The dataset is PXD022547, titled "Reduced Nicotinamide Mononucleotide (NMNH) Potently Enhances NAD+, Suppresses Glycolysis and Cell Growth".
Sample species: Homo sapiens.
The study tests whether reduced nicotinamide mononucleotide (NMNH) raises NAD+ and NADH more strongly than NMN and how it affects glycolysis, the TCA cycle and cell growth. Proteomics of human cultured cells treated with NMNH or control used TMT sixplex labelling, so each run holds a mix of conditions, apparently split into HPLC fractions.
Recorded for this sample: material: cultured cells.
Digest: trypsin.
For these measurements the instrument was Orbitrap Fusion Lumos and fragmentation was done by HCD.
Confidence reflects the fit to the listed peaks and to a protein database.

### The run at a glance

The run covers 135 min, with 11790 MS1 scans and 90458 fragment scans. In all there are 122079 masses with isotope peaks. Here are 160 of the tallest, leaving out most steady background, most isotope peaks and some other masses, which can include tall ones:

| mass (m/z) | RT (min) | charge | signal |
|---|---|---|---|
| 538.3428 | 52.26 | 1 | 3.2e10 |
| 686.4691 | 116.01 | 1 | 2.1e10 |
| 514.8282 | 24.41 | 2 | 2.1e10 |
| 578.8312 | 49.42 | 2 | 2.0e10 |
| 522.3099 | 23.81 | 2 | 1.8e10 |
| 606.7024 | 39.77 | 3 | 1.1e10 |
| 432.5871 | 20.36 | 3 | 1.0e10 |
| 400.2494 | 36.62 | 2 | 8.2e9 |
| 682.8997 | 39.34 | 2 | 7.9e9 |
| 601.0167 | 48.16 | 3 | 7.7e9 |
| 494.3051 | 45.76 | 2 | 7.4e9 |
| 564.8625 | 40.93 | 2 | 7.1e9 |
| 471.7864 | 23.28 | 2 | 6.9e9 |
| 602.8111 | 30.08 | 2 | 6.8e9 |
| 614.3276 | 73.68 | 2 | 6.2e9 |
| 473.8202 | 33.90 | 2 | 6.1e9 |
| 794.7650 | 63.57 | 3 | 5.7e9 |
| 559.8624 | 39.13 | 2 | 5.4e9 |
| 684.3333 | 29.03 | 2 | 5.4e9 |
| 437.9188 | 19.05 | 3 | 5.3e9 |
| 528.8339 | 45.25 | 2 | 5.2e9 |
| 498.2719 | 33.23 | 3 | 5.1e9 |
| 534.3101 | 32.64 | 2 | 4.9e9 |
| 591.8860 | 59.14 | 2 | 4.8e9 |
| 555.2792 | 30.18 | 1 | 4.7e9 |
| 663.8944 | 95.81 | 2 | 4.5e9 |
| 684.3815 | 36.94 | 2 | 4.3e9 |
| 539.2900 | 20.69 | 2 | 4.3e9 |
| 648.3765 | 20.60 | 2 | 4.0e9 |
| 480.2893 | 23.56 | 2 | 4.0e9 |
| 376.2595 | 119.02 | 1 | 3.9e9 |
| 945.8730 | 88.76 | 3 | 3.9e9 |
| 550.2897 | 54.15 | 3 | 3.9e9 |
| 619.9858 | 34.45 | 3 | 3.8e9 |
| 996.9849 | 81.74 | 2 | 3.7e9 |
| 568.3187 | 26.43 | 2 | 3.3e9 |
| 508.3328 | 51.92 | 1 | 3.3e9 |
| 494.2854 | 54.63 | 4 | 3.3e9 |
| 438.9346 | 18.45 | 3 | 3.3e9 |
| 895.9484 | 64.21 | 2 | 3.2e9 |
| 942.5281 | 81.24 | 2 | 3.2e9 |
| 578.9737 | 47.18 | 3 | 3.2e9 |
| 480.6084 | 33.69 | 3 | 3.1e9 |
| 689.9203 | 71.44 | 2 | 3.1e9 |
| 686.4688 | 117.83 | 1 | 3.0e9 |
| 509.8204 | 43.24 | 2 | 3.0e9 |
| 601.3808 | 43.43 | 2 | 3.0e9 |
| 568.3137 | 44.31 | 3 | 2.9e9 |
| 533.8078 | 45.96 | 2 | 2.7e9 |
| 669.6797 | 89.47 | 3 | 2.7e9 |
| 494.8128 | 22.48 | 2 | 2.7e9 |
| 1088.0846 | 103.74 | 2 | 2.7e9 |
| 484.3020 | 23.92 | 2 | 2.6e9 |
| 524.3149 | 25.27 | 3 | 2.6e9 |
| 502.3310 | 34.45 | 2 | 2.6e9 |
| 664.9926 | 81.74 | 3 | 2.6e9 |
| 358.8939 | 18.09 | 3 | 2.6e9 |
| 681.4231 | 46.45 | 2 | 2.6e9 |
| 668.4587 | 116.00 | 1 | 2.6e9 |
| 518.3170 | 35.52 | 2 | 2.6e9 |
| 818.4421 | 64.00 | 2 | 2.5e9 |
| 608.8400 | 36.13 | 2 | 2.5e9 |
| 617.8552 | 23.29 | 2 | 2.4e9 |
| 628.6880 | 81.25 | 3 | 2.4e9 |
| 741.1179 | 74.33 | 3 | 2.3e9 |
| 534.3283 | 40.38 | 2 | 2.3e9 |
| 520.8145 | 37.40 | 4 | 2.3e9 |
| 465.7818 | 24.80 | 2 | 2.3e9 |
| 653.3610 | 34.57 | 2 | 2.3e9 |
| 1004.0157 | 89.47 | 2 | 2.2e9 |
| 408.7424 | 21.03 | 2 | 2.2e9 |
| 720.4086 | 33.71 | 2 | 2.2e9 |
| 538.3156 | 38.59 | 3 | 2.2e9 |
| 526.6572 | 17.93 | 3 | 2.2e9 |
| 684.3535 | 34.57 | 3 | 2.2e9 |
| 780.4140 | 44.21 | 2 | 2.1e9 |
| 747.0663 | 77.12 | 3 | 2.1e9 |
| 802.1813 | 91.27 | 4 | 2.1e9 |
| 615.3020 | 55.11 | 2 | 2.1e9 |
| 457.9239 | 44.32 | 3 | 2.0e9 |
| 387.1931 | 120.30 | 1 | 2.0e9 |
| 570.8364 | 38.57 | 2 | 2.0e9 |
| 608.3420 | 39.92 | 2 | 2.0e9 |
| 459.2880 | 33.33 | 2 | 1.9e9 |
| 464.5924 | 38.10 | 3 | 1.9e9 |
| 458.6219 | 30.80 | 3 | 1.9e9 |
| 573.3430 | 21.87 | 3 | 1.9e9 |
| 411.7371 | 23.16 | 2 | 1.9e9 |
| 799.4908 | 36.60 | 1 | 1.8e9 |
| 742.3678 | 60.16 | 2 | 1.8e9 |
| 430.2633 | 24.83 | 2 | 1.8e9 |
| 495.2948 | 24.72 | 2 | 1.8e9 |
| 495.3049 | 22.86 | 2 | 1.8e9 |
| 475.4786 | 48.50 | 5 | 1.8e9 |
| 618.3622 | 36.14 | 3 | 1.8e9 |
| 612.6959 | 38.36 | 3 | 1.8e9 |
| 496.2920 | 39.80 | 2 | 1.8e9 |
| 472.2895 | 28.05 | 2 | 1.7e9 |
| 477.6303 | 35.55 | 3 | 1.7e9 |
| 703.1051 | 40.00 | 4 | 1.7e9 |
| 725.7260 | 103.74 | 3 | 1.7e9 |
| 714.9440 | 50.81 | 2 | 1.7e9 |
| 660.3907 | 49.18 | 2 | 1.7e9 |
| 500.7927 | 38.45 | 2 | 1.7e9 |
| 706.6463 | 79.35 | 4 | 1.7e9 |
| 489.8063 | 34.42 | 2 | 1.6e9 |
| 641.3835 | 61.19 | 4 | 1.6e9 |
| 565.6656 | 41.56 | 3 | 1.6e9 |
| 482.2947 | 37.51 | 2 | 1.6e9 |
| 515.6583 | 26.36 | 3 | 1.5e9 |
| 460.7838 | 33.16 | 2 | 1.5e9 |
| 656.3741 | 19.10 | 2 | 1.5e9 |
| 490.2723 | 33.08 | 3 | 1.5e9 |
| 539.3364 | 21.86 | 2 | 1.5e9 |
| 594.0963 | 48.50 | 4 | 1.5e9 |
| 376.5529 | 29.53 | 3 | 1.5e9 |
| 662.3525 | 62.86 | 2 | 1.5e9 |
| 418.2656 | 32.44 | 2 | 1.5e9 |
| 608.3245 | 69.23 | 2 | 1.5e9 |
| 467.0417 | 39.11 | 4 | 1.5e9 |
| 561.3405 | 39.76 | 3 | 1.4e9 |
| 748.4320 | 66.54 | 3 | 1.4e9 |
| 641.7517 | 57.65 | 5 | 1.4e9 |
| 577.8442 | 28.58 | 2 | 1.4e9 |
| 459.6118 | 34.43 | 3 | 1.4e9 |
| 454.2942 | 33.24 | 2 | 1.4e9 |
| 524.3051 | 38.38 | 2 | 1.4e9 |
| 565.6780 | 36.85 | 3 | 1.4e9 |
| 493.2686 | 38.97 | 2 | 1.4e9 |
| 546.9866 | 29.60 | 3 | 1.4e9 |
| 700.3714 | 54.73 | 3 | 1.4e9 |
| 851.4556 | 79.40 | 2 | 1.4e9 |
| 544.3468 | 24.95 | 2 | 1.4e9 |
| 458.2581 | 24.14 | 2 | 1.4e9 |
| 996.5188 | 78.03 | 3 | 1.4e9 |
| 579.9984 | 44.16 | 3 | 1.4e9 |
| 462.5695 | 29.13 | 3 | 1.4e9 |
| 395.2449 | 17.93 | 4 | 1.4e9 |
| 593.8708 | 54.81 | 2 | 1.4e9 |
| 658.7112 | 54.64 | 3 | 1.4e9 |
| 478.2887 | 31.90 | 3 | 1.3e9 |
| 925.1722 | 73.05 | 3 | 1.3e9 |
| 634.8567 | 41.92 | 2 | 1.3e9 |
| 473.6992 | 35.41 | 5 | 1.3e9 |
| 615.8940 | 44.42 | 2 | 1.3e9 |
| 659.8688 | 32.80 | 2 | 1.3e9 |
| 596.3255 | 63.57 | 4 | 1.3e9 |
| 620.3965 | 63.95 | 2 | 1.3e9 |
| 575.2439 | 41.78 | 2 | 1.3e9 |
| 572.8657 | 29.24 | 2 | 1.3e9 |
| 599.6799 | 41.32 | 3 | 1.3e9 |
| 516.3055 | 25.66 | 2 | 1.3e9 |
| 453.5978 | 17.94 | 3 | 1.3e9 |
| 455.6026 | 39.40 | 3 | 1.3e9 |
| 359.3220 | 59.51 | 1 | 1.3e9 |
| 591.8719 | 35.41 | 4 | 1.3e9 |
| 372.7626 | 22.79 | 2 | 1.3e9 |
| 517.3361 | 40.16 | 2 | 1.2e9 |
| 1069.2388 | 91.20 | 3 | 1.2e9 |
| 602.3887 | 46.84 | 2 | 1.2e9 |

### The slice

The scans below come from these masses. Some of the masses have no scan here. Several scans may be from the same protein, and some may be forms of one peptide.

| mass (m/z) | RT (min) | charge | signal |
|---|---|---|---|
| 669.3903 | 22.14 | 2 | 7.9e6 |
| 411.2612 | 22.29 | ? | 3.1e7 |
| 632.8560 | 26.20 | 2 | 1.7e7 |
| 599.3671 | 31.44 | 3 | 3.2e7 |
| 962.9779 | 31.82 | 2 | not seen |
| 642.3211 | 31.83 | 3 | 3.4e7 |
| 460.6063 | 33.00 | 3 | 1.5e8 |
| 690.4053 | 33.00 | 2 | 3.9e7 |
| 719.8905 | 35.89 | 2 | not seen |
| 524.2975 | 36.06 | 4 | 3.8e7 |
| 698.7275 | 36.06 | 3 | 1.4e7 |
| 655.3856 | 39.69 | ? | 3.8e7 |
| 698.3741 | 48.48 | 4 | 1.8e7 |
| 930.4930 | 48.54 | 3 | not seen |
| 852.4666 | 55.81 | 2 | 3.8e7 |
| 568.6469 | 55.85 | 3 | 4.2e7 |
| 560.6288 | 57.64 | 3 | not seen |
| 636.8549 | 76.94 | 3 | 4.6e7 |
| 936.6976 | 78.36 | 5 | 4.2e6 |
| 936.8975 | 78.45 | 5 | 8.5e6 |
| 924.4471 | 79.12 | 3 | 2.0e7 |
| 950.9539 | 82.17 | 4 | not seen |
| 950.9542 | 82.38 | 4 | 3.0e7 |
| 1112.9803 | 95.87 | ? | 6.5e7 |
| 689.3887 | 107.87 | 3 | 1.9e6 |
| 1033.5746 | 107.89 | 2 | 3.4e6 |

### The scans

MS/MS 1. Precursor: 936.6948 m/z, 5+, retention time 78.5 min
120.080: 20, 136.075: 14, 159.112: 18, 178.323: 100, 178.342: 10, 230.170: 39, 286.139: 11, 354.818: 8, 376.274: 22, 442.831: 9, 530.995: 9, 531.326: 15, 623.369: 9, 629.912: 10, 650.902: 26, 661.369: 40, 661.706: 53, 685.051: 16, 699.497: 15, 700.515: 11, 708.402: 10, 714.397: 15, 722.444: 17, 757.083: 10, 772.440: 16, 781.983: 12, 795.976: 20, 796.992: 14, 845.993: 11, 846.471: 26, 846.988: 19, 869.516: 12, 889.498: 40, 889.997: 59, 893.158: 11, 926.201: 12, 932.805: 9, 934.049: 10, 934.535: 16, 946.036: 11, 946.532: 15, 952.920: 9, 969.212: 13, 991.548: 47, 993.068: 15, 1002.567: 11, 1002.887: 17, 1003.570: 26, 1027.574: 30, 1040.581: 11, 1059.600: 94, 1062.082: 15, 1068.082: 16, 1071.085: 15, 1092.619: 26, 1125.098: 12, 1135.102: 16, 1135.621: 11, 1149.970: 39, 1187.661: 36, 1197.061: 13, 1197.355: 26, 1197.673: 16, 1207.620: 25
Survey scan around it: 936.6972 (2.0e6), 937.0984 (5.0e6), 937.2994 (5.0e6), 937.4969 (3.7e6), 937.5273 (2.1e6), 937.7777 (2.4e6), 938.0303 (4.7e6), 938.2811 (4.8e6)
Fragment annotation: 376.274 [y1], 699.497 [y4], 650.902 [y9^2+], 708.402 [y10^2+], 772.440 [y11^2+], 845.993 [y12^2+], 889.498 [y13^2+], 946.036 [y14^2+], 1125.098 [y17^2+], 629.912 [b5^2+], 722.444 [b8^2+], 795.976 [b9^2+], 530.995 [b9^3+], 869.516 [b10^2+], 934.049 [b11^2+], 991.548 [b12^2+], 661.369 [b12^3+], 685.051 [b13^3+], 1062.082 [b14-NH3^2+], 1207.620 [b16-NH3^2+], 120.080 [F immonium], 136.075 [Y immonium], 230.170 [cleaved tag], 531.326 [b9^3+ iso1], 661.706 [b12^3+ iso1], 889.997 [y13^2+ iso1], 946.532 [y14^2+ iso1]
Peptide call: (+229.16)-K(+229.16)K(+229.16)GQEAGGFFEDASQYDENLSFQDMNLSRPLLK(+229.16)
Certainty: very strong, 99%
Protein: Probable ATP-dependent RNA helicase DDX27 (DDX27, Q96GQ7)

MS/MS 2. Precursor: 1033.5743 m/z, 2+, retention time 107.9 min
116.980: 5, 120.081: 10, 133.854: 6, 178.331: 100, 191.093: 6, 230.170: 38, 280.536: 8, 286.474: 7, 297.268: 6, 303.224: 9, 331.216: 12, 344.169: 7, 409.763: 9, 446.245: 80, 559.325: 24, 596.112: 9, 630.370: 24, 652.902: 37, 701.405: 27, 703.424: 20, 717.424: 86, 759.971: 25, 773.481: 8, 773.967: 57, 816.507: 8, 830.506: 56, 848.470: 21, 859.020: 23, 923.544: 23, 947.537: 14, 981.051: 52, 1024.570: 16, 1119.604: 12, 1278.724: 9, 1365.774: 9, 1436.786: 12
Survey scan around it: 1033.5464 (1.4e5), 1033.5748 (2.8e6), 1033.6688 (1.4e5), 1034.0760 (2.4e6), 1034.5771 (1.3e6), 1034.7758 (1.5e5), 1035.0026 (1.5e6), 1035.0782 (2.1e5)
Fragment annotation: 1119.604 [y8], 1436.786 [y11], 331.216 [b1], 446.245 [b2], 559.325 [b3], 630.370 [b4], 701.405 [b5], 848.470 [b6], 947.537 [b7], 652.902 [b8^2+], 717.424 [b9^2+], 773.967 [b10^2+], 830.506 [b11^2+], 859.020 [b12^2+], 923.544 [b13^2+], 981.051 [b14^2+], 303.224 [a1], 1024.570 [precursor-H2O^2+], 120.081 [F immonium], 230.170 [cleaved tag]
Peptide call: (+229.16)-TDIAAFVK(+229.16)EILGEDS
Certainty: very strong, 99%
Protein: Dual specificity mitogen-activated protein kinase kinase 3 (MAP2K3, P46734)

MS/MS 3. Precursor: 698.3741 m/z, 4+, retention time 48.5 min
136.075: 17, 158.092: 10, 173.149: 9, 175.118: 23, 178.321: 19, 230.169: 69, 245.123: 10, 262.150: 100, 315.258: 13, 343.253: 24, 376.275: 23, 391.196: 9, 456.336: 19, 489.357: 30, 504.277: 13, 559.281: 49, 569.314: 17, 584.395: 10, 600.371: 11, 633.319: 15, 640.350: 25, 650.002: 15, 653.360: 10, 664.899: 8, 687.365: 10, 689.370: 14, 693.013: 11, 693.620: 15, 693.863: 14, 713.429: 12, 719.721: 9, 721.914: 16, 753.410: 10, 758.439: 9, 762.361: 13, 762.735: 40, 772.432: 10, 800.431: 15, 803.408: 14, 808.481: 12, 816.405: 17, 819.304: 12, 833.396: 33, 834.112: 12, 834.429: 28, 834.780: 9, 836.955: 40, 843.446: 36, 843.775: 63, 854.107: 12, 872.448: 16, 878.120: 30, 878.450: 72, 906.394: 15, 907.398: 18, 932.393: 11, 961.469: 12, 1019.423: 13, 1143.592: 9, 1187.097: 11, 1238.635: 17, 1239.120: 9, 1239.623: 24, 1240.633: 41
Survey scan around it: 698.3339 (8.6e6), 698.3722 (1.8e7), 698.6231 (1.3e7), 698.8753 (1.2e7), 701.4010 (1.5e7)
Fragment annotation: 175.118 [y1], 262.150 [y2], 391.196 [y3], 504.277 [y4], 633.319 [y5], 762.361 [y6], 833.396 [y7], 559.281 [y9^2+], 650.002 [y14^3+], 693.013 [y15^3+], 816.405 [y18^3+], 343.253 [b1], 456.336 [b2], 584.395 [b3], 713.429 [b4], 600.371 [b6^2+], 664.899 [b7^2+], 721.914 [b8^2+], 772.432 [b9^2+], 836.955 [b10^2+], 719.721 [b14^3+], 1143.592 [b15^2+], 762.735 [b15^3+], 800.431 [b16^3+], 843.446 [b17^3+], 872.448 [b18^3+], 158.092 [y1-NH3], 245.123 [y2-NH3], 315.258 [a1], 693.620 [precursor-H2O^4+], 693.863 [precursor-NH3^4+], 230.169 [cleaved tag], 843.775 [b17^3+ iso1]
Peptide call: (+229.16)-LIQEEK(+229.16)ENTEQRAEEIESR selected as M+1
Certainty: very strong, 99%
Protein: Liprin-alpha-1 (PPFIA1, Q13136)

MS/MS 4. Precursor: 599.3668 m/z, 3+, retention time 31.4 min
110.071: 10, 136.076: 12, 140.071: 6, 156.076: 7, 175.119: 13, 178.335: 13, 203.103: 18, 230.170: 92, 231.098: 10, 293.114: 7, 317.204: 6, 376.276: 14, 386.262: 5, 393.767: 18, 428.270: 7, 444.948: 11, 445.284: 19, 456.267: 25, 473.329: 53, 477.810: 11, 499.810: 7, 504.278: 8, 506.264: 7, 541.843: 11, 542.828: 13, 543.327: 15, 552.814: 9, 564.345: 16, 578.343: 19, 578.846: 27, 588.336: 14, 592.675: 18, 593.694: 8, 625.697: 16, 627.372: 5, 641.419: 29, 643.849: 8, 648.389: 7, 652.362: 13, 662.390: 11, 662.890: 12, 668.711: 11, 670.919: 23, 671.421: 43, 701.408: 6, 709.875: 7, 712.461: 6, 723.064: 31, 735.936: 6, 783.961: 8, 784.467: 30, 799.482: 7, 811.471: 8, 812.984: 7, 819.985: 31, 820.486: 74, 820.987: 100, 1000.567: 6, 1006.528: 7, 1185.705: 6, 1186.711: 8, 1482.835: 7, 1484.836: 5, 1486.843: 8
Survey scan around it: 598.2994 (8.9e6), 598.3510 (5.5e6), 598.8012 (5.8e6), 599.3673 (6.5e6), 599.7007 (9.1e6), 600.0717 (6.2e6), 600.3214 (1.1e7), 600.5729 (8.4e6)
Fragment annotation: 376.276 [y1], 473.329 [y2], 641.419 [y4], 712.461 [y5], 799.482 [y6], 670.919 [y9^2+], 456.267 [b2], 542.828 [b6^2+], 578.343 [b7^2+], 662.390 [b9^2+], 428.270 [a2], 593.694 [precursor-NH3^3+], 230.170 [cleaved tag], 543.327 [b6^2+ iso1], 578.846 [b7^2+ iso1], 662.890 [b9^2+ iso1]
Peptide call: (+229.16)-PEPSK(+229.16)SAPAPK(+229.16)
Certainty: very strong, 99%
Protein: Histone H2B type 1-B (H2BC3, P33778) (or a close relative)

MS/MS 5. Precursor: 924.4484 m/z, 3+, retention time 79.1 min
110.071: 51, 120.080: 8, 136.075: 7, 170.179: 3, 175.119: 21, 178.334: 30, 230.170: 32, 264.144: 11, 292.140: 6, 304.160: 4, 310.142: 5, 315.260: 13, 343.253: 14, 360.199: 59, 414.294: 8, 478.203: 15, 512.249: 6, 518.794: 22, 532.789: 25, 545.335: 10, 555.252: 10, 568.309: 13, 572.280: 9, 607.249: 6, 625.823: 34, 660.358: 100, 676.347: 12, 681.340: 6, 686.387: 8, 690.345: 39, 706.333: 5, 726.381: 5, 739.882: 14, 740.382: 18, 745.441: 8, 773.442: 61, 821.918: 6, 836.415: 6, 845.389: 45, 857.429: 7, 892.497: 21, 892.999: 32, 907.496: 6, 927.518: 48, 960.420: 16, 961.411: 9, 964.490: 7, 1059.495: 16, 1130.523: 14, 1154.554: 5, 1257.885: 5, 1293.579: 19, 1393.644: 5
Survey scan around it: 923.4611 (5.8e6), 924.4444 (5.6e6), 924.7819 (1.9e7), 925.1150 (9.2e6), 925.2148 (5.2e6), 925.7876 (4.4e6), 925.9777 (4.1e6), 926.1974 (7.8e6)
Fragment annotation: 175.119 [y1], 360.199 [y3], 572.280 [y5], 845.389 [y7], 960.420 [y8], 1059.495 [y9], 1130.523 [y10], 1293.579 [y11], 343.253 [b1], 414.294 [b2], 545.335 [b3], 660.358 [b4], 773.442 [b5], 927.518 [b7], 532.789 [b8^2+], 568.309 [b9^2+], 625.823 [b10^2+], 690.345 [b11^2+], 739.882 [b12^2+], 555.252 [y5-NH3], 681.340 [b11-H2O^2+], 315.260 [a1], 292.140 [internal PGH], 478.203 [internal PGHAD], 607.249 [internal PGHADE], 110.071 [H immonium], 136.075 [Y immonium], 230.170 [cleaved tag], 740.382 [b12^2+ iso1]
Peptide call: (+229.16)-LAMDLPGHADEVYAVDWSPDGQR
Certainty: very strong, 99%
Protein: Notchless protein homolog 1 (NLE1, Q9NVX2)

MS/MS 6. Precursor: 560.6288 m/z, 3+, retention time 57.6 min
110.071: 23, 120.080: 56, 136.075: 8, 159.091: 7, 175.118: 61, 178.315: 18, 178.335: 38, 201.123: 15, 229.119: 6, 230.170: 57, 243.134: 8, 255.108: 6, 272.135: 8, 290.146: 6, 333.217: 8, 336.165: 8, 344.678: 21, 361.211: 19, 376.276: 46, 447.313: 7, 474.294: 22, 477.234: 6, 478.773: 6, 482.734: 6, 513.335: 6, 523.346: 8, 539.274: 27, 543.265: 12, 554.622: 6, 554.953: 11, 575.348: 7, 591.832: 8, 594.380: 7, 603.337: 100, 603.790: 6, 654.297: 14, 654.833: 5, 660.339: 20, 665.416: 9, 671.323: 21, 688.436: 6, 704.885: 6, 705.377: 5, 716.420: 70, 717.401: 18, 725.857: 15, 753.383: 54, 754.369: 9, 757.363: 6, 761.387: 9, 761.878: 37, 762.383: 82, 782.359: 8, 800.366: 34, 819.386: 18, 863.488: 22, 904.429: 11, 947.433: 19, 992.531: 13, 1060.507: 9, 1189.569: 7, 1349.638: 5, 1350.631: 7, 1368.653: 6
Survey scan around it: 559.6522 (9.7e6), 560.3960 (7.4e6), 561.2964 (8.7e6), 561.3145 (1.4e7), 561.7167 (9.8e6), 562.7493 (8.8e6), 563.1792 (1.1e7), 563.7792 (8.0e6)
Fragment annotation: 175.118 [y1], 290.146 [y2], 344.678 [y5^2+], 482.734 [y7^2+], 539.274 [y8^2+], 603.790 [y9^2+], 660.339 [y10^2+], 361.211 [b1], 474.294 [b2], 603.337 [b3], 716.420 [b4], 863.488 [b5], 992.531 [b6], 753.383 [b10^2+], 272.135 [y2-H2O], 543.265 [y4-NH3], 671.323 [y5-NH3], 336.165 [y5-NH3^2+], 800.366 [y6-NH3], 947.433 [y7-NH3], 1060.507 [y8-NH3], 333.217 [a1], 575.348 [a3], 554.622 [precursor-H2O^3+], 554.953 [precursor-NH3^3+], 243.134 [internal LE], 120.080 [F immonium], 230.170 [cleaved tag]
Peptide call: (+229.16)-MLELFEQNRDR
Certainty: very strong, 99%
Protein: Thymidine kinase 2, mitochondrial (TK2, O00142)

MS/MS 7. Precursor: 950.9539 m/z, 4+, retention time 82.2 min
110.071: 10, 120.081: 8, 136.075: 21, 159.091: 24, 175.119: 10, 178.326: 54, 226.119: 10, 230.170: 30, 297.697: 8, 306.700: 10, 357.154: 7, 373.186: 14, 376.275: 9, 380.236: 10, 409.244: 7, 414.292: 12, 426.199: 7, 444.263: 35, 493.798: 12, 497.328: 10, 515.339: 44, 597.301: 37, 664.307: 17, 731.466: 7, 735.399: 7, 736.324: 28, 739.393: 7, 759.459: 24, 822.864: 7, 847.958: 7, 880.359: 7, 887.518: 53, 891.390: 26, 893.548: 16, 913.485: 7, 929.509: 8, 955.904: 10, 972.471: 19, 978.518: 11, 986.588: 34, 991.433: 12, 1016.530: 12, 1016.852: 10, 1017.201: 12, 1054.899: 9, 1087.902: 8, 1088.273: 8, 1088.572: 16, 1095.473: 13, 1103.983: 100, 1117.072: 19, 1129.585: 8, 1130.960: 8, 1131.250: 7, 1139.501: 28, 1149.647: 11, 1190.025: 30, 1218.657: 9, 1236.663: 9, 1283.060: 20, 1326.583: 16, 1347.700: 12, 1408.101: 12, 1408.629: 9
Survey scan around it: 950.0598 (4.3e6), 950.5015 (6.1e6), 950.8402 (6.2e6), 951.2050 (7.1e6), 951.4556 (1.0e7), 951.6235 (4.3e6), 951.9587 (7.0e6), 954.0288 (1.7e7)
Fragment annotation: 175.119 [y1], 597.301 [y5], 664.307 [y11^2+], 822.864 [y14^2+], 891.390 [y15^2+], 955.904 [y16^2+], 991.433 [y17^2+], 1103.983 [y19^2+], 736.324 [y19^3+], 1139.501 [y20^2+], 1190.025 [y21^2+], 1283.060 [y22^2+], 1326.583 [y23^2+], 1408.101 [y24^2+], 414.292 [b2], 515.339 [b3], 759.459 [b5], 887.518 [b6], 986.588 [b7], 1149.647 [b8], 1095.473 [y19-NH3^2+], 497.328 [b3-H2O], 731.466 [a5], 226.119 [internal PQ], 373.186 [internal PFQ], 426.199 [internal PQAE], 110.071 [H immonium], 120.081 [F immonium], 136.075 [Y immonium], 159.091 [W immonium], 230.170 [cleaved tag]
Peptide call: (+229.16)-IATPFQVYSWTAPQAEHAMDC(+57.02)VRAEDAYTSR
Certainty: very strong, 99%
Protein: Clustered mitochondria protein homolog (CLUH, O75153)

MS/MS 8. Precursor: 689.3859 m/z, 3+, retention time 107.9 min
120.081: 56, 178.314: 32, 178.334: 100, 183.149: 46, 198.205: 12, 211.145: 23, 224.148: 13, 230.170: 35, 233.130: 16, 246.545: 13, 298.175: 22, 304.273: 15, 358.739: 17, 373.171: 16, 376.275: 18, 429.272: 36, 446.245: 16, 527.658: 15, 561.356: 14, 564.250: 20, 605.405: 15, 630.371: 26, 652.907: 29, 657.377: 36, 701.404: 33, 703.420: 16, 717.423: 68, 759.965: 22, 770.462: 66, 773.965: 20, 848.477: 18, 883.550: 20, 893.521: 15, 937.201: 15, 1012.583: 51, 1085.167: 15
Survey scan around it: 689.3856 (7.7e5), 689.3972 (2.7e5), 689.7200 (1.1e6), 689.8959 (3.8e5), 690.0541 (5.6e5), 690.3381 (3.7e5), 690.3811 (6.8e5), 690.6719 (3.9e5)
The same neutral mass as scan 2, at another charge and at about the same time. Shared peaks include scan 2's b2, b4, b5, b6, b8^2+, b9^2+ and b10^2+.
Fragment annotation: 446.245 [b2], 630.371 [b4], 701.404 [b5], 848.477 [b6], 652.907 [b8^2+], 717.423 [b9^2+], 773.965 [b10^2+], 120.081 [F immonium], 230.170 [cleaved tag]
Peptide call: (+229.16)-TDIAAFVK(+229.16)EILGEDS
Certainty: very strong, 98%
Protein: Dual specificity mitogen-activated protein kinase kinase 3 (MAP2K3, P46734)

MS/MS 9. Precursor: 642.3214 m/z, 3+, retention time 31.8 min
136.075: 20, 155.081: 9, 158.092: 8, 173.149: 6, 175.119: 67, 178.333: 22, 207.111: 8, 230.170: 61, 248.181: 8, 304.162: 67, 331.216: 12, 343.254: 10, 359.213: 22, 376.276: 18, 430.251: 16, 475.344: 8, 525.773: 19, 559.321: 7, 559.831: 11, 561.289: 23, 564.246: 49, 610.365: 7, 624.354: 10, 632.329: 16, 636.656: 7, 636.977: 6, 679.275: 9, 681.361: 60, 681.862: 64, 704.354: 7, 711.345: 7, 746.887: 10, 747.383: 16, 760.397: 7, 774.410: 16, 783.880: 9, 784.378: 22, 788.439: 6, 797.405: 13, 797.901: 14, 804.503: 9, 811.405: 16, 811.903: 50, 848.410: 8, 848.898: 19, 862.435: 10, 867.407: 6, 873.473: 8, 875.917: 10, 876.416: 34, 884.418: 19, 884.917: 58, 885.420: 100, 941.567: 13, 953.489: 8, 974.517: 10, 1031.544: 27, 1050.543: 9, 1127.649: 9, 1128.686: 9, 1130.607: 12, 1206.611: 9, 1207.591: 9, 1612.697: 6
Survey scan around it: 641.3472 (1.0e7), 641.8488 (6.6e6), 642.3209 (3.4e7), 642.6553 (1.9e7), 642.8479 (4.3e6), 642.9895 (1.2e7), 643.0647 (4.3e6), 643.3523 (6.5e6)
Fragment annotation: 175.119 [y1], 304.162 [y2], 564.246 [y4], 679.275 [y5], 783.880 [y11^2+], 359.213 [b1], 430.251 [b2], 561.289 [b3], 632.329 [b4], 760.397 [b5], 559.321 [b6^2+], 681.361 [b8^2+], 746.887 [b9^2+], 811.405 [b10^2+], 875.917 [b11^2+], 158.092 [y1-NH3], 867.407 [b11-NH3^2+], 331.216 [a1], 636.656 [precursor-NH3^3+], 230.170 [cleaved tag], 681.862 [b8^2+ iso1], 747.383 [b9^2+ iso1]
Peptide call: (+229.16)-EAMAQK(+229.16)EDMEER
Certainty: very strong, 99%
Protein: Liprin-alpha-1 (PPFIA1, Q13136) (or a close relative)

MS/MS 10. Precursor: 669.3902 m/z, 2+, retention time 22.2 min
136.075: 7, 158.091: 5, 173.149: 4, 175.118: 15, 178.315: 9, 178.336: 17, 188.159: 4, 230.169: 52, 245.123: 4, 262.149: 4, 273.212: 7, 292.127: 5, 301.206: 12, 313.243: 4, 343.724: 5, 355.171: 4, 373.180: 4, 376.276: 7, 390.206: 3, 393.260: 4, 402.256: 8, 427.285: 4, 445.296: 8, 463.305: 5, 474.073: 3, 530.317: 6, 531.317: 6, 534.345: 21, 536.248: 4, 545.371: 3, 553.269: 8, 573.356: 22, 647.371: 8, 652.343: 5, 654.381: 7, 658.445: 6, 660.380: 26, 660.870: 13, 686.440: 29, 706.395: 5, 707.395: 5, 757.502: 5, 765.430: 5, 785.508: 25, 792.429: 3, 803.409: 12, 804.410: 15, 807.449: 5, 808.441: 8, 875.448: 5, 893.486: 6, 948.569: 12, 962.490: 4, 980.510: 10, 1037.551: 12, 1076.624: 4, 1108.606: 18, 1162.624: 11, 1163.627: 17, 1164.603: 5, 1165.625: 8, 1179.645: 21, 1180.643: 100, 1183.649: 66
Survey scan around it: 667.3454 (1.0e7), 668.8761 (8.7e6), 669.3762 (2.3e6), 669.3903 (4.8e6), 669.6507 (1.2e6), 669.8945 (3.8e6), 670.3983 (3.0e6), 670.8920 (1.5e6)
Fragment annotation: 175.118 [y1], 262.149 [y2], 390.206 [y3], 553.269 [y4], 652.343 [y5], 765.430 [y6], 893.486 [y7], 980.510 [y8], 445.296 [b2], 573.356 [b3], 686.440 [b4], 343.724 [b4^2+], 785.508 [b5], 393.260 [b5^2+], 948.569 [b6], 1076.624 [b7], 158.091 [y1-NH3], 245.123 [y2-NH3], 373.180 [y3-NH3], 536.248 [y4-NH3], 962.490 [y8-H2O], 427.285 [b2-H2O], 545.371 [a3], 658.445 [a4], 660.380 [precursor-H2O^2+], 660.870 [precursor-NH3^2+], 136.075 [Y immonium], 230.169 [cleaved tag]
Peptide call: K(+229.16)SQLVYQSR
Certainty: moderate, 70%
Other contenders: (+229.16)-KSQLVYQSR, very weak, 25%
The site of the modification is ambiguous.
Protein: Galectin-3-binding protein (LGALS3BP, Q08380)

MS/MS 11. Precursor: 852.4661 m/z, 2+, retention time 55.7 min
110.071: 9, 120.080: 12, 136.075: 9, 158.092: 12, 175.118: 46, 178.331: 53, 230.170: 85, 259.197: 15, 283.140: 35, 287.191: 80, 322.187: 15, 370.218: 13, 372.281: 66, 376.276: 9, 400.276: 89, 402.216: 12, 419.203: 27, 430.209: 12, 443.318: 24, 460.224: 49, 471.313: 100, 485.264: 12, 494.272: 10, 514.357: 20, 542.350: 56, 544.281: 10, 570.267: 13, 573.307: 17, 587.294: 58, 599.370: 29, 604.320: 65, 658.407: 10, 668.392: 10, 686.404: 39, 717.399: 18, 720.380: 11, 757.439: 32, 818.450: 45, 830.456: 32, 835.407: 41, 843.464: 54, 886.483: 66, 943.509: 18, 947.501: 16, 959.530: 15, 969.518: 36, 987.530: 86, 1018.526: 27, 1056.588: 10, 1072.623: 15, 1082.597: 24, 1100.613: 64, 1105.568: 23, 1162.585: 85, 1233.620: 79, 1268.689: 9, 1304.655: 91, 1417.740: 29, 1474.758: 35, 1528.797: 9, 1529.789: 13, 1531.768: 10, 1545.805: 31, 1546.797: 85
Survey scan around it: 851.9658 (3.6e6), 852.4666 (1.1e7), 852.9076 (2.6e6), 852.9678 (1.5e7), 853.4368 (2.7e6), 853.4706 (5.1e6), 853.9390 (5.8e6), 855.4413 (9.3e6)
Fragment annotation: 175.118 [y1], 322.187 [y2], 604.320 [y5], 717.399 [y6], 818.450 [y7], 947.501 [y8], 1018.526 [y9], 1105.568 [y10], 1162.585 [y11], 1233.620 [y12], 1304.655 [y13], 1417.740 [y14], 287.191 [b1], 400.276 [b2], 471.313 [b3], 542.350 [b4], 599.370 [b5], 686.404 [b6], 757.439 [b7], 886.483 [b8], 987.530 [b9], 1100.613 [b10], 158.092 [y1-NH3], 419.203 [y3-NH3], 587.294 [y5-NH3], 544.281 [y10-H2O^2+], 668.392 [b6-H2O], 969.518 [b9-H2O], 1082.597 [b10-H2O], 259.197 [a1], 372.281 [a2], 443.318 [a3], 514.357 [a4], 658.407 [a6], 959.530 [a9], 1072.623 [a10], 843.464 [precursor-H2O^2+], 283.140 [internal PAN], 430.209 [internal PANF], 120.080 [F immonium], 230.170 [cleaved tag]
Peptide call: (+229.16)-GLAAGSAETLPANFR
Certainty: very strong, 99%
Protein: Liprin-alpha-1 (PPFIA1, Q13136)

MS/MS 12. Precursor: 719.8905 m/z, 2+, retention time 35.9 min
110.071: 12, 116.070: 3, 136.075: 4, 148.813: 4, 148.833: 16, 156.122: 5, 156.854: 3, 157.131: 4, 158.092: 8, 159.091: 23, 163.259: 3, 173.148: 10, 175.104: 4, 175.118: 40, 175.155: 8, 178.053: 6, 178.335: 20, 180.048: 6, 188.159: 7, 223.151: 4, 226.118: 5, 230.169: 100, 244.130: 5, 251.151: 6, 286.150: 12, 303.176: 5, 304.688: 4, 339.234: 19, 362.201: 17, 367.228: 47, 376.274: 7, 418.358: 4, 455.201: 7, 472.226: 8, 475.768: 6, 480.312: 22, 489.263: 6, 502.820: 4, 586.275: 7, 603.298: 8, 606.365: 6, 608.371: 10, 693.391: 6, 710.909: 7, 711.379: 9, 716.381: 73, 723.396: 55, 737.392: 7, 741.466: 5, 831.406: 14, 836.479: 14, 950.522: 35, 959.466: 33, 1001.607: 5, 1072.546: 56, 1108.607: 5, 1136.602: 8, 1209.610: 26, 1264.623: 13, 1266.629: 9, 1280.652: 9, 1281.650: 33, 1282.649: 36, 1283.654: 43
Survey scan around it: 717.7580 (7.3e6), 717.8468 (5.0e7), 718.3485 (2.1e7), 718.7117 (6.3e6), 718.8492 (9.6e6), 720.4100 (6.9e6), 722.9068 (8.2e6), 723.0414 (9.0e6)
Fragment annotation: 175.118 [y1], 303.176 [y2], 603.298 [y4], 716.381 [y5], 831.406 [y6], 959.466 [y7], 1072.546 [y8], 367.228 [b1], 480.312 [b2], 608.371 [b3], 723.396 [b4], 362.201 [b4^2+], 836.479 [b5], 950.522 [b6], 475.768 [b6^2+], 1136.602 [b7], 158.092 [y1-NH3], 286.150 [y2-NH3], 472.226 [y3-NH3], 586.275 [y4-NH3], 339.234 [a1], 1108.607 [a7], 711.379 [precursor-NH3^2+], 110.071 [H immonium], 159.091 [W immonium], 230.169 [cleaved tag]
Peptide call: (+229.16)-HIQDLNWQR
Certainty: very strong, 99%
Protein: Pre-mRNA-splicing factor SPF27 (BCAS2, O75934)

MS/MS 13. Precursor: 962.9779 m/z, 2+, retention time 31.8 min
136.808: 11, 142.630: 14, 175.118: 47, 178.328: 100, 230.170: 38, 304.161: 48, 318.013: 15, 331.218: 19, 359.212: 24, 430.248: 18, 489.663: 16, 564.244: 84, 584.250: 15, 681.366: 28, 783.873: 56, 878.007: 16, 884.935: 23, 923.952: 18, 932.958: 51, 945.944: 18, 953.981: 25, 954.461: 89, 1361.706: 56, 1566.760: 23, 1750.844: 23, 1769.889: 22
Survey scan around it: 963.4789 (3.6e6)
Same neutral mass as scan 9, at another charge and at about the same time. The peaks in common include scan 9's b1, b2, b8^2+, y1, y2, y4 and y11^2+.
Fragment annotation: 175.118 [y1], 304.161 [y2], 564.244 [y4], 1566.760 [y11], 783.873 [y11^2+], 359.212 [b1], 430.248 [b2], 1361.706 [b8], 681.366 [b8^2+], 1750.844 [b11], 331.218 [a1], 953.981 [precursor-H2O^2+], 954.461 [precursor-NH3^2+], 230.170 [cleaved tag]
Peptide call: (+229.16)-EAMAQK(+229.16)EDMEER
Certainty: strong, 90%
Protein: Liprin-alpha-1 (PPFIA1, Q13136) (or a close relative)

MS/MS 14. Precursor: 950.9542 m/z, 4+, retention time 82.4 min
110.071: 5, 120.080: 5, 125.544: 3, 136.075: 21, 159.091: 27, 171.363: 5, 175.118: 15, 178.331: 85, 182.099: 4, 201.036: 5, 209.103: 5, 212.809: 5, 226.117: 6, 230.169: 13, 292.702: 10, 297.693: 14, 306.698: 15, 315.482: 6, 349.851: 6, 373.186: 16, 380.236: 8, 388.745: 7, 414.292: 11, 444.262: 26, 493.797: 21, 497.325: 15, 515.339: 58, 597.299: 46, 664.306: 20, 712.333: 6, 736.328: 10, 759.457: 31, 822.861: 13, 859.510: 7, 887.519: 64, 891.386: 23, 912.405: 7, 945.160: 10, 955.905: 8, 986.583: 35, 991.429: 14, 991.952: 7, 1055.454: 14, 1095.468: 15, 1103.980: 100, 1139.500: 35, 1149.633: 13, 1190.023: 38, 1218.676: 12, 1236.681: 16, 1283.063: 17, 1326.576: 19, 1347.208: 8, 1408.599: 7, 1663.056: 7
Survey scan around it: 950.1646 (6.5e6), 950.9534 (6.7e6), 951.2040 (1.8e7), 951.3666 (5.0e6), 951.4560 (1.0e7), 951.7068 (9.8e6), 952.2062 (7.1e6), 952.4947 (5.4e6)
Same precursor as scan 7 and at about the same time. Recurring here: scan 7's y16^2+, y17^2+, y19^2+, y19^3+, y20^2+, y21^2+, y22^2+ and y23^2+.
Fragment annotation: 175.118 [y1], 597.299 [y5], 712.333 [y6], 912.405 [y8], 664.306 [y11^2+], 822.861 [y14^2+], 891.386 [y15^2+], 955.905 [y16^2+], 991.429 [y17^2+], 1055.454 [y18^2+], 1103.980 [y19^2+], 736.328 [y19^3+], 1139.500 [y20^2+], 1190.023 [y21^2+], 1283.063 [y22^2+], 1326.576 [y23^2+], 414.292 [b2], 515.339 [b3], 759.457 [b5], 887.519 [b6], 986.583 [b7], 1236.681 [b9], 1095.468 [y19-NH3^2+], 497.325 [b3-H2O], 1218.676 [b9-H2O], 209.103 [internal HA], 226.117 [internal PQ], 373.186 [internal PFQ], 110.071 [H immonium], 120.080 [F immonium], 136.075 [Y immonium], 159.091 [W immonium], 230.169 [cleaved tag]
Peptide call: (+229.16)-IATPFQVYSWTAPQAEHAMDC(+57.02)VRAEDAYTSR
Certainty: very strong, 99%
Protein: Clustered mitochondria protein homolog (CLUH, O75153)

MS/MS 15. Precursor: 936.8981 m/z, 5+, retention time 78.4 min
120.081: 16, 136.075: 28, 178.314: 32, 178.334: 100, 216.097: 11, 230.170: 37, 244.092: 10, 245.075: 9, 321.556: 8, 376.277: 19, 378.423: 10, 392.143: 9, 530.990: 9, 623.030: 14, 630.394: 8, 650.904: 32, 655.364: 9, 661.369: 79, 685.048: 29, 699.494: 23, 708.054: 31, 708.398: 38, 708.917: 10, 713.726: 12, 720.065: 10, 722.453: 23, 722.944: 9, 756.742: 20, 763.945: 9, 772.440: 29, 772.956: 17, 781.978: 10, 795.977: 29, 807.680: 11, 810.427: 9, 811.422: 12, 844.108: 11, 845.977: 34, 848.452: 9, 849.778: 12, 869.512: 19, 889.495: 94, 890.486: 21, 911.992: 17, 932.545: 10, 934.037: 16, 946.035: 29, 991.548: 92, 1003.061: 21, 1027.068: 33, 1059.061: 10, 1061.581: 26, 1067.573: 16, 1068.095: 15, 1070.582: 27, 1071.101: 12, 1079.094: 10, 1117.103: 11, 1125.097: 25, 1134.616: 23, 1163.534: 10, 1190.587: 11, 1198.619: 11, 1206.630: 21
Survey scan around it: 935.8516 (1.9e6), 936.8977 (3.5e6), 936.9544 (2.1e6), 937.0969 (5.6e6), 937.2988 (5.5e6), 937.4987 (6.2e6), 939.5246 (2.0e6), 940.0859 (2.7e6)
Fragment annotation: 376.277 [y1], 699.494 [y4], 650.904 [y9^2+], 772.440 [y11^2+], 845.977 [y12^2+], 889.495 [y13^2+], 946.035 [y14^2+], 1003.061 [y15^2+], 1067.573 [y16^2+], 1125.097 [y17^2+], 1206.630 [y18^2+], 722.453 [b8^2+], 795.977 [b9^2+], 530.990 [b9^3+], 869.512 [b10^2+], 934.037 [b11^2+], 623.030 [b11^3+], 991.548 [b12^2+], 661.369 [b12^3+], 1027.068 [b13^2+], 685.048 [b13^3+], 1070.582 [b14^2+], 1134.616 [b15^2+], 756.742 [b15^3+], 1059.061 [y16-NH3^2+], 1061.581 [b14-H2O^2+], 216.097 [internal SQ], 244.092 [internal EN], 245.075 [internal ED], 392.143 [internal FED], 120.081 [F immonium], 136.075 [Y immonium], 230.170 [cleaved tag]
Peptide call: (+229.16)-K(+229.16)K(+229.16)GQEAGGFFEDASQYDENLSFQDMNLSRPLLK(+229.16) selected as M+1
Certainty: very strong, 99%
Protein: Probable ATP-dependent RNA helicase DDX27 (DDX27, Q96GQ7)

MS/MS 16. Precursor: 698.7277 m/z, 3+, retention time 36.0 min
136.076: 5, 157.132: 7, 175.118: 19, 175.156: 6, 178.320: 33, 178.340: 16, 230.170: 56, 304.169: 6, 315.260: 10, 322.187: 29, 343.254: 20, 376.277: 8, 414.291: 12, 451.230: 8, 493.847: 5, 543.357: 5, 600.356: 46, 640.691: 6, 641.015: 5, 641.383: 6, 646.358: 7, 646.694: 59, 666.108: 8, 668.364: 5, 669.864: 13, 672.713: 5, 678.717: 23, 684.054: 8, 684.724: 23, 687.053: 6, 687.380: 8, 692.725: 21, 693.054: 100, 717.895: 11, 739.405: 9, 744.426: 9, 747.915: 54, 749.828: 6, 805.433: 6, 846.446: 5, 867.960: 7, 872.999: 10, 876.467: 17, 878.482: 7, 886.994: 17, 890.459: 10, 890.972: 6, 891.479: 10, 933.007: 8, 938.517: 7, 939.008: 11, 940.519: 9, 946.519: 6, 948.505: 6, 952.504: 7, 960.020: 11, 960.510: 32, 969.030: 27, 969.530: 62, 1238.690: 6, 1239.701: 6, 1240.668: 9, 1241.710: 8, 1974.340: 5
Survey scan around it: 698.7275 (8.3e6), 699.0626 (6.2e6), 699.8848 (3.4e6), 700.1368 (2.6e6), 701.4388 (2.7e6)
Fragment annotation: 175.118 [y1], 322.187 [y2], 451.230 [y3], 304.169 [y4^2+], 669.864 [y9^2+], 747.915 [y11^2+], 805.433 [y12^2+], 876.467 [y14^2+], 343.254 [b1], 414.291 [b2], 600.356 [b4], 744.426 [b11^2+], 886.994 [b13^2+], 739.405 [y11-NH3^2+], 867.960 [y14-NH3^2+], 878.482 [b13-NH3^2+], 315.260 [a1], 692.725 [precursor-H2O^3+], 693.054 [precursor-NH3^3+], 230.170 [cleaved tag]
Peptide call: (+229.16)-LAADVGK(+229.16)SGTEREFR
Certainty: very strong, 99%
Protein: ADP/ATP translocase 3 (SLC25A6, P12236)

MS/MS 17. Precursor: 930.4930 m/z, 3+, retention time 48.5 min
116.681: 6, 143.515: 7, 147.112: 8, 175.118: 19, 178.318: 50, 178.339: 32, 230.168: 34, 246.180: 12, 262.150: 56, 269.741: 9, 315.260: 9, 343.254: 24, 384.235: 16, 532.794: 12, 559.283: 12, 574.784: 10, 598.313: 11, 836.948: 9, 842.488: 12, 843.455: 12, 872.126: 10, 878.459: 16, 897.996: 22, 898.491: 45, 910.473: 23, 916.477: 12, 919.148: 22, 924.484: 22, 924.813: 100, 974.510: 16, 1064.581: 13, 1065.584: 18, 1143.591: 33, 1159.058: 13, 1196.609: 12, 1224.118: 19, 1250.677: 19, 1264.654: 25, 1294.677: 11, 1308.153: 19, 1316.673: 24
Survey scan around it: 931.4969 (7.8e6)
Fragment annotation: 175.118 [y1], 262.150 [y2], 559.283 [y9^2+], 974.510 [y14^2+], 1224.118 [y18^2+], 343.254 [b1], 842.488 [b5], 836.948 [b10^2+], 1143.591 [b15^2+], 1264.654 [b17^2+], 1159.058 [y17-NH3^2+], 315.260 [a1], 924.484 [precursor-H2O^3+], 924.813 [precursor-NH3^3+], 230.168 [cleaved tag]
Peptide call: (+229.16)-LIQEEK(+229.16)ENTEQRAEEIESR
Certainty: strong, 90%
Protein: Liprin-alpha-1 (PPFIA1, Q13136)

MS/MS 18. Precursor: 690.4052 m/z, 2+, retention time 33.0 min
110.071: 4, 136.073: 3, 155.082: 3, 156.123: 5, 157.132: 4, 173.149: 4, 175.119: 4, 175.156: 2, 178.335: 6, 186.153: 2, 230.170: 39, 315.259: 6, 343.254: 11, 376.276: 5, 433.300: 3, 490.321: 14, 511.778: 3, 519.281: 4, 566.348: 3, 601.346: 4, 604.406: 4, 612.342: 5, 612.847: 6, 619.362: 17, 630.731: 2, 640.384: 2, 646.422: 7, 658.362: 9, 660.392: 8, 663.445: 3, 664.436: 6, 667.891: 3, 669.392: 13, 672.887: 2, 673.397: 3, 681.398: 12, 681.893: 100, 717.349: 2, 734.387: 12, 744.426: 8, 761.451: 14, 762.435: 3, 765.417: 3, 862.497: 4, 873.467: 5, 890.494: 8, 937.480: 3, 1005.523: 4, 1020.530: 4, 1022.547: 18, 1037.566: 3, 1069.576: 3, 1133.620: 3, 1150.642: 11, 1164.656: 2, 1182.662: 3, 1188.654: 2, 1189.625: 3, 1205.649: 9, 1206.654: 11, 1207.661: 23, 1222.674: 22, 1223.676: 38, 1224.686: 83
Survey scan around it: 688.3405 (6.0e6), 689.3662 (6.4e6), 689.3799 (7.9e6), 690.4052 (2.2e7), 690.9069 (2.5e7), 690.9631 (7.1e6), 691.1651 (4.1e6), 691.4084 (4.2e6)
Fragment annotation: 376.276 [y1], 433.300 [y2], 619.362 [y4], 734.387 [y5], 1037.566 [y7], 519.281 [y7^2+], 343.254 [b1], 490.321 [b2], 646.422 [b3], 761.451 [b4], 890.494 [b5], 601.346 [y4-H2O], 1020.530 [y7-NH3], 744.426 [b4-NH3], 873.467 [b5-NH3], 315.259 [a1], 862.497 [a5], 681.398 [precursor-H2O^2+], 681.893 [precursor-NH3^2+], 230.170 [cleaved tag]
Peptide call: (+229.16)-IFRDEGGK(+229.16)
Certainty: very strong, 99%
Protein: ADP/ATP translocase 3 (SLC25A6, P12236)

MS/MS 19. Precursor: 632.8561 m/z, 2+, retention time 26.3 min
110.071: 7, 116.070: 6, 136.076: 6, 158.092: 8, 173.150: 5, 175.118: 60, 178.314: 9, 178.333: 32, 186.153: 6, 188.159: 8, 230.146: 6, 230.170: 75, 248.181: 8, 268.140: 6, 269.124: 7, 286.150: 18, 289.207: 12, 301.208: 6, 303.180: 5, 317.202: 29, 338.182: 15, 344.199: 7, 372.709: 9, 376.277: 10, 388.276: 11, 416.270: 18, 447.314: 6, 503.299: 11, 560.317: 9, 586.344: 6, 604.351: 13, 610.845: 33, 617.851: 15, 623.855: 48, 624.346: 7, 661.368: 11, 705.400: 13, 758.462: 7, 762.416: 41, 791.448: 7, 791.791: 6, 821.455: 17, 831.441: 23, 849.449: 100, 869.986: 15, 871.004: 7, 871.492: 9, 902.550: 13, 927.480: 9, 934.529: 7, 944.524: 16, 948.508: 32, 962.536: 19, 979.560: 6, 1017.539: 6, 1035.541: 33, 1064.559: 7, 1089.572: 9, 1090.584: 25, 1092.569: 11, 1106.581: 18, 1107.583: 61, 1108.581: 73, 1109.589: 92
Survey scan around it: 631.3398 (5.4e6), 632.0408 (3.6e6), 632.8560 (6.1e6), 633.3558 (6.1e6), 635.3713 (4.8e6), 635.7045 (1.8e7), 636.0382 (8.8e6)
Fragment annotation: 175.118 [y1], 303.180 [y2], 560.317 [y5], 661.368 [y6], 948.508 [y9], 317.202 [b1], 416.270 [b2], 503.299 [b3], 604.351 [b4], 705.400 [b5], 762.416 [b6], 849.449 [b7], 962.536 [b8], 1090.584 [b9], 158.092 [y1-NH3], 286.150 [y2-NH3], 372.709 [y7-H2O^2+], 586.344 [b4-H2O], 831.441 [b7-H2O], 944.524 [b8-H2O], 289.207 [a1], 388.276 [a2], 821.455 [a7], 623.855 [precursor-H2O^2+], 624.346 [precursor-NH3^2+], 230.170 [cleaved tag]
Peptide call: (+229.16)-SVSTTGSLQR
Certainty: very strong, 99%
Protein: Isoform 4 of CLIP-associating protein 1 (CLASP1, Q7Z460-4) (or a close relative)

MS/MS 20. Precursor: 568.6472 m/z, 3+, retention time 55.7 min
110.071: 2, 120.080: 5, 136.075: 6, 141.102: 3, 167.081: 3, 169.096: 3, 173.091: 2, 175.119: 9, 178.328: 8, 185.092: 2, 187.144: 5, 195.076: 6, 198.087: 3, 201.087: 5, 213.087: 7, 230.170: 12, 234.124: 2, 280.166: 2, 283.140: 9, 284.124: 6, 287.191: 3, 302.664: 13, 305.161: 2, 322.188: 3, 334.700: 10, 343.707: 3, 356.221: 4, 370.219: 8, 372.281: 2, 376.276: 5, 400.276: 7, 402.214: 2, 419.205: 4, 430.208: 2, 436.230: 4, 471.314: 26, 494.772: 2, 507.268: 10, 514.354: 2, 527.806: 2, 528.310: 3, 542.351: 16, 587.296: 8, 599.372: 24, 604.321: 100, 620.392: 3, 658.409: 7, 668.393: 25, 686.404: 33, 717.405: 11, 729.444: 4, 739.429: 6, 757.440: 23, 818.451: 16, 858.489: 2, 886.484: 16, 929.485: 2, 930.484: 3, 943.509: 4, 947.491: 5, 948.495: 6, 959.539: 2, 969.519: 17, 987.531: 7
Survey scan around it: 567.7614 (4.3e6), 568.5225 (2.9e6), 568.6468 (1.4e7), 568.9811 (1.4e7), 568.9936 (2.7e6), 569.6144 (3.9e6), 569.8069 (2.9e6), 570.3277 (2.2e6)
The same neutral mass as scan 11, in a different charge state and at about the same time. The peaks in common include scan 11's b8, b9, y1, y2, y5, y6, y7 and y8.
Fragment annotation: 175.119 [y1], 322.188 [y2], 436.230 [y3], 507.268 [y4], 604.321 [y5], 302.664 [y5^2+], 717.405 [y6], 818.451 [y7], 947.491 [y8], 287.191 [b1], 400.276 [b2], 471.314 [b3], 542.351 [b4], 599.372 [b5], 686.404 [b6], 757.440 [b7], 886.484 [b8], 987.531 [b9], 305.161 [y2-NH3], 419.205 [y3-NH3], 587.296 [y5-NH3], 929.485 [y8-H2O], 668.393 [b6-H2O], 739.429 [b7-H2O], 969.519 [b9-H2O], 372.281 [a2], 514.354 [a4], 658.409 [a6], 729.444 [a7], 858.489 [a8], 959.539 [a9], 141.102 [internal PA-CO], 169.096 [internal PA], 173.091 [internal AE-CO], 201.087 [internal AE], 283.140 [internal PAN], 430.208 [internal PANF], 120.080 [F immonium], 230.170 [cleaved tag], 948.495 [y8 iso1]
Peptide call: (+229.16)-GLAAGSAETLPANFR
Certainty: very strong, 99%
Protein: Liprin-alpha-1 (PPFIA1, Q13136)

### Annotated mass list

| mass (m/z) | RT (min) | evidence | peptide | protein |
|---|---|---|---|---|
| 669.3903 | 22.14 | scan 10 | K(+229.16)SQLVYQSR (site uncertain) | LGALS3BP |
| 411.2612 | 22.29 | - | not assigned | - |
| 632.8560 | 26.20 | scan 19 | (+229.16)-SVSTTGSLQR | CLASP1 (or a close relative) |
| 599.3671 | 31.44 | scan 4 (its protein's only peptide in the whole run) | (+229.16)-PEPSK(+229.16)SAPAPK(+229.16) | H2BC3 (or a close relative) (rests on one peptide) |
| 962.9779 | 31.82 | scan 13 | (+229.16)-EAMAQK(+229.16)EDMEER | PPFIA1 (or a close relative) |
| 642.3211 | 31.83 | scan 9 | (+229.16)-EAMAQK(+229.16)EDMEER | PPFIA1 (or a close relative) |
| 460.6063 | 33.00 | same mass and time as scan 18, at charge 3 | (+229.16)-IFRDEGGK(+229.16) | SLC25A6 |
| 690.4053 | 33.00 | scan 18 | (+229.16)-IFRDEGGK(+229.16) | SLC25A6 |
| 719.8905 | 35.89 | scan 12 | (+229.16)-HIQDLNWQR | BCAS2 |
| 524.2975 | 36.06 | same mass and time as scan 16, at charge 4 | (+229.16)-LAADVGK(+229.16)SGTEREFR | SLC25A6 |
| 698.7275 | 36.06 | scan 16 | (+229.16)-LAADVGK(+229.16)SGTEREFR | SLC25A6 |
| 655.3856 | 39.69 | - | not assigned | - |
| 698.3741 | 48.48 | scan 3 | (+229.16)-LIQEEK(+229.16)ENTEQRAEEIESR selected as M+1 | PPFIA1 |
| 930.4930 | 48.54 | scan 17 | (+229.16)-LIQEEK(+229.16)ENTEQRAEEIESR | PPFIA1 |
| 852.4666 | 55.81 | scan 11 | (+229.16)-GLAAGSAETLPANFR | PPFIA1 |
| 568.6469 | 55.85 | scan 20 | (+229.16)-GLAAGSAETLPANFR | PPFIA1 |
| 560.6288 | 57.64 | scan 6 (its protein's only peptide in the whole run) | (+229.16)-MLELFEQNRDR | TK2 (rests on one peptide) |
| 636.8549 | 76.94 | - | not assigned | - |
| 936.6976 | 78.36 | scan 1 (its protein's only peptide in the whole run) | (+229.16)-K(+229.16)K(+229.16)GQEAGGFFEDASQYDENLSFQDMNLSRPLLK(+229.16) | DDX27 (rests on one peptide) |
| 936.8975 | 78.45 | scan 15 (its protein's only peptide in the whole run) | (+229.16)-K(+229.16)K(+229.16)GQEAGGFFEDASQYDENLSFQDMNLSRPLLK(+229.16) selected as M+1 | DDX27 (rests on one peptide) |
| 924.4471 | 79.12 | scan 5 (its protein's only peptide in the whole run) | (+229.16)-LAMDLPGHADEVYAVDWSPDGQR | NLE1 (rests on one peptide) |
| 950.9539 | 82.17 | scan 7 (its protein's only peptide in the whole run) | (+229.16)-IATPFQVYSWTAPQAEHAMDC(+57.02)VRAEDAYTSR | CLUH (rests on one peptide) |
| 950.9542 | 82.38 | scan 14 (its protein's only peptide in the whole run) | (+229.16)-IATPFQVYSWTAPQAEHAMDC(+57.02)VRAEDAYTSR | CLUH (rests on one peptide) |
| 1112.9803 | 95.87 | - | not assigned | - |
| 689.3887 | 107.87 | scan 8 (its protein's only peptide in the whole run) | (+229.16)-TDIAAFVK(+229.16)EILGEDS | MAP2K3 (rests on one peptide) |
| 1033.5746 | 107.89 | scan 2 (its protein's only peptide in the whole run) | (+229.16)-TDIAAFVK(+229.16)EILGEDS | MAP2K3 (rests on one peptide) |

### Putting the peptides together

- Scans 3, 9, 11, 13, 17 and 20: 3 peptides of Liprin-alpha-1 (PPFIA1, Q13136). These scans cover residues 310-321, 645-663 and 1151-1165 of its 1202 residues. 1 of the peptides could also come from a close relative.
- Scans 16 and 18: 2 peptides of ADP/ATP translocase 3 (SLC25A6, P12236). These scans cover residues 141-155 and 261-268 of its 298 residues.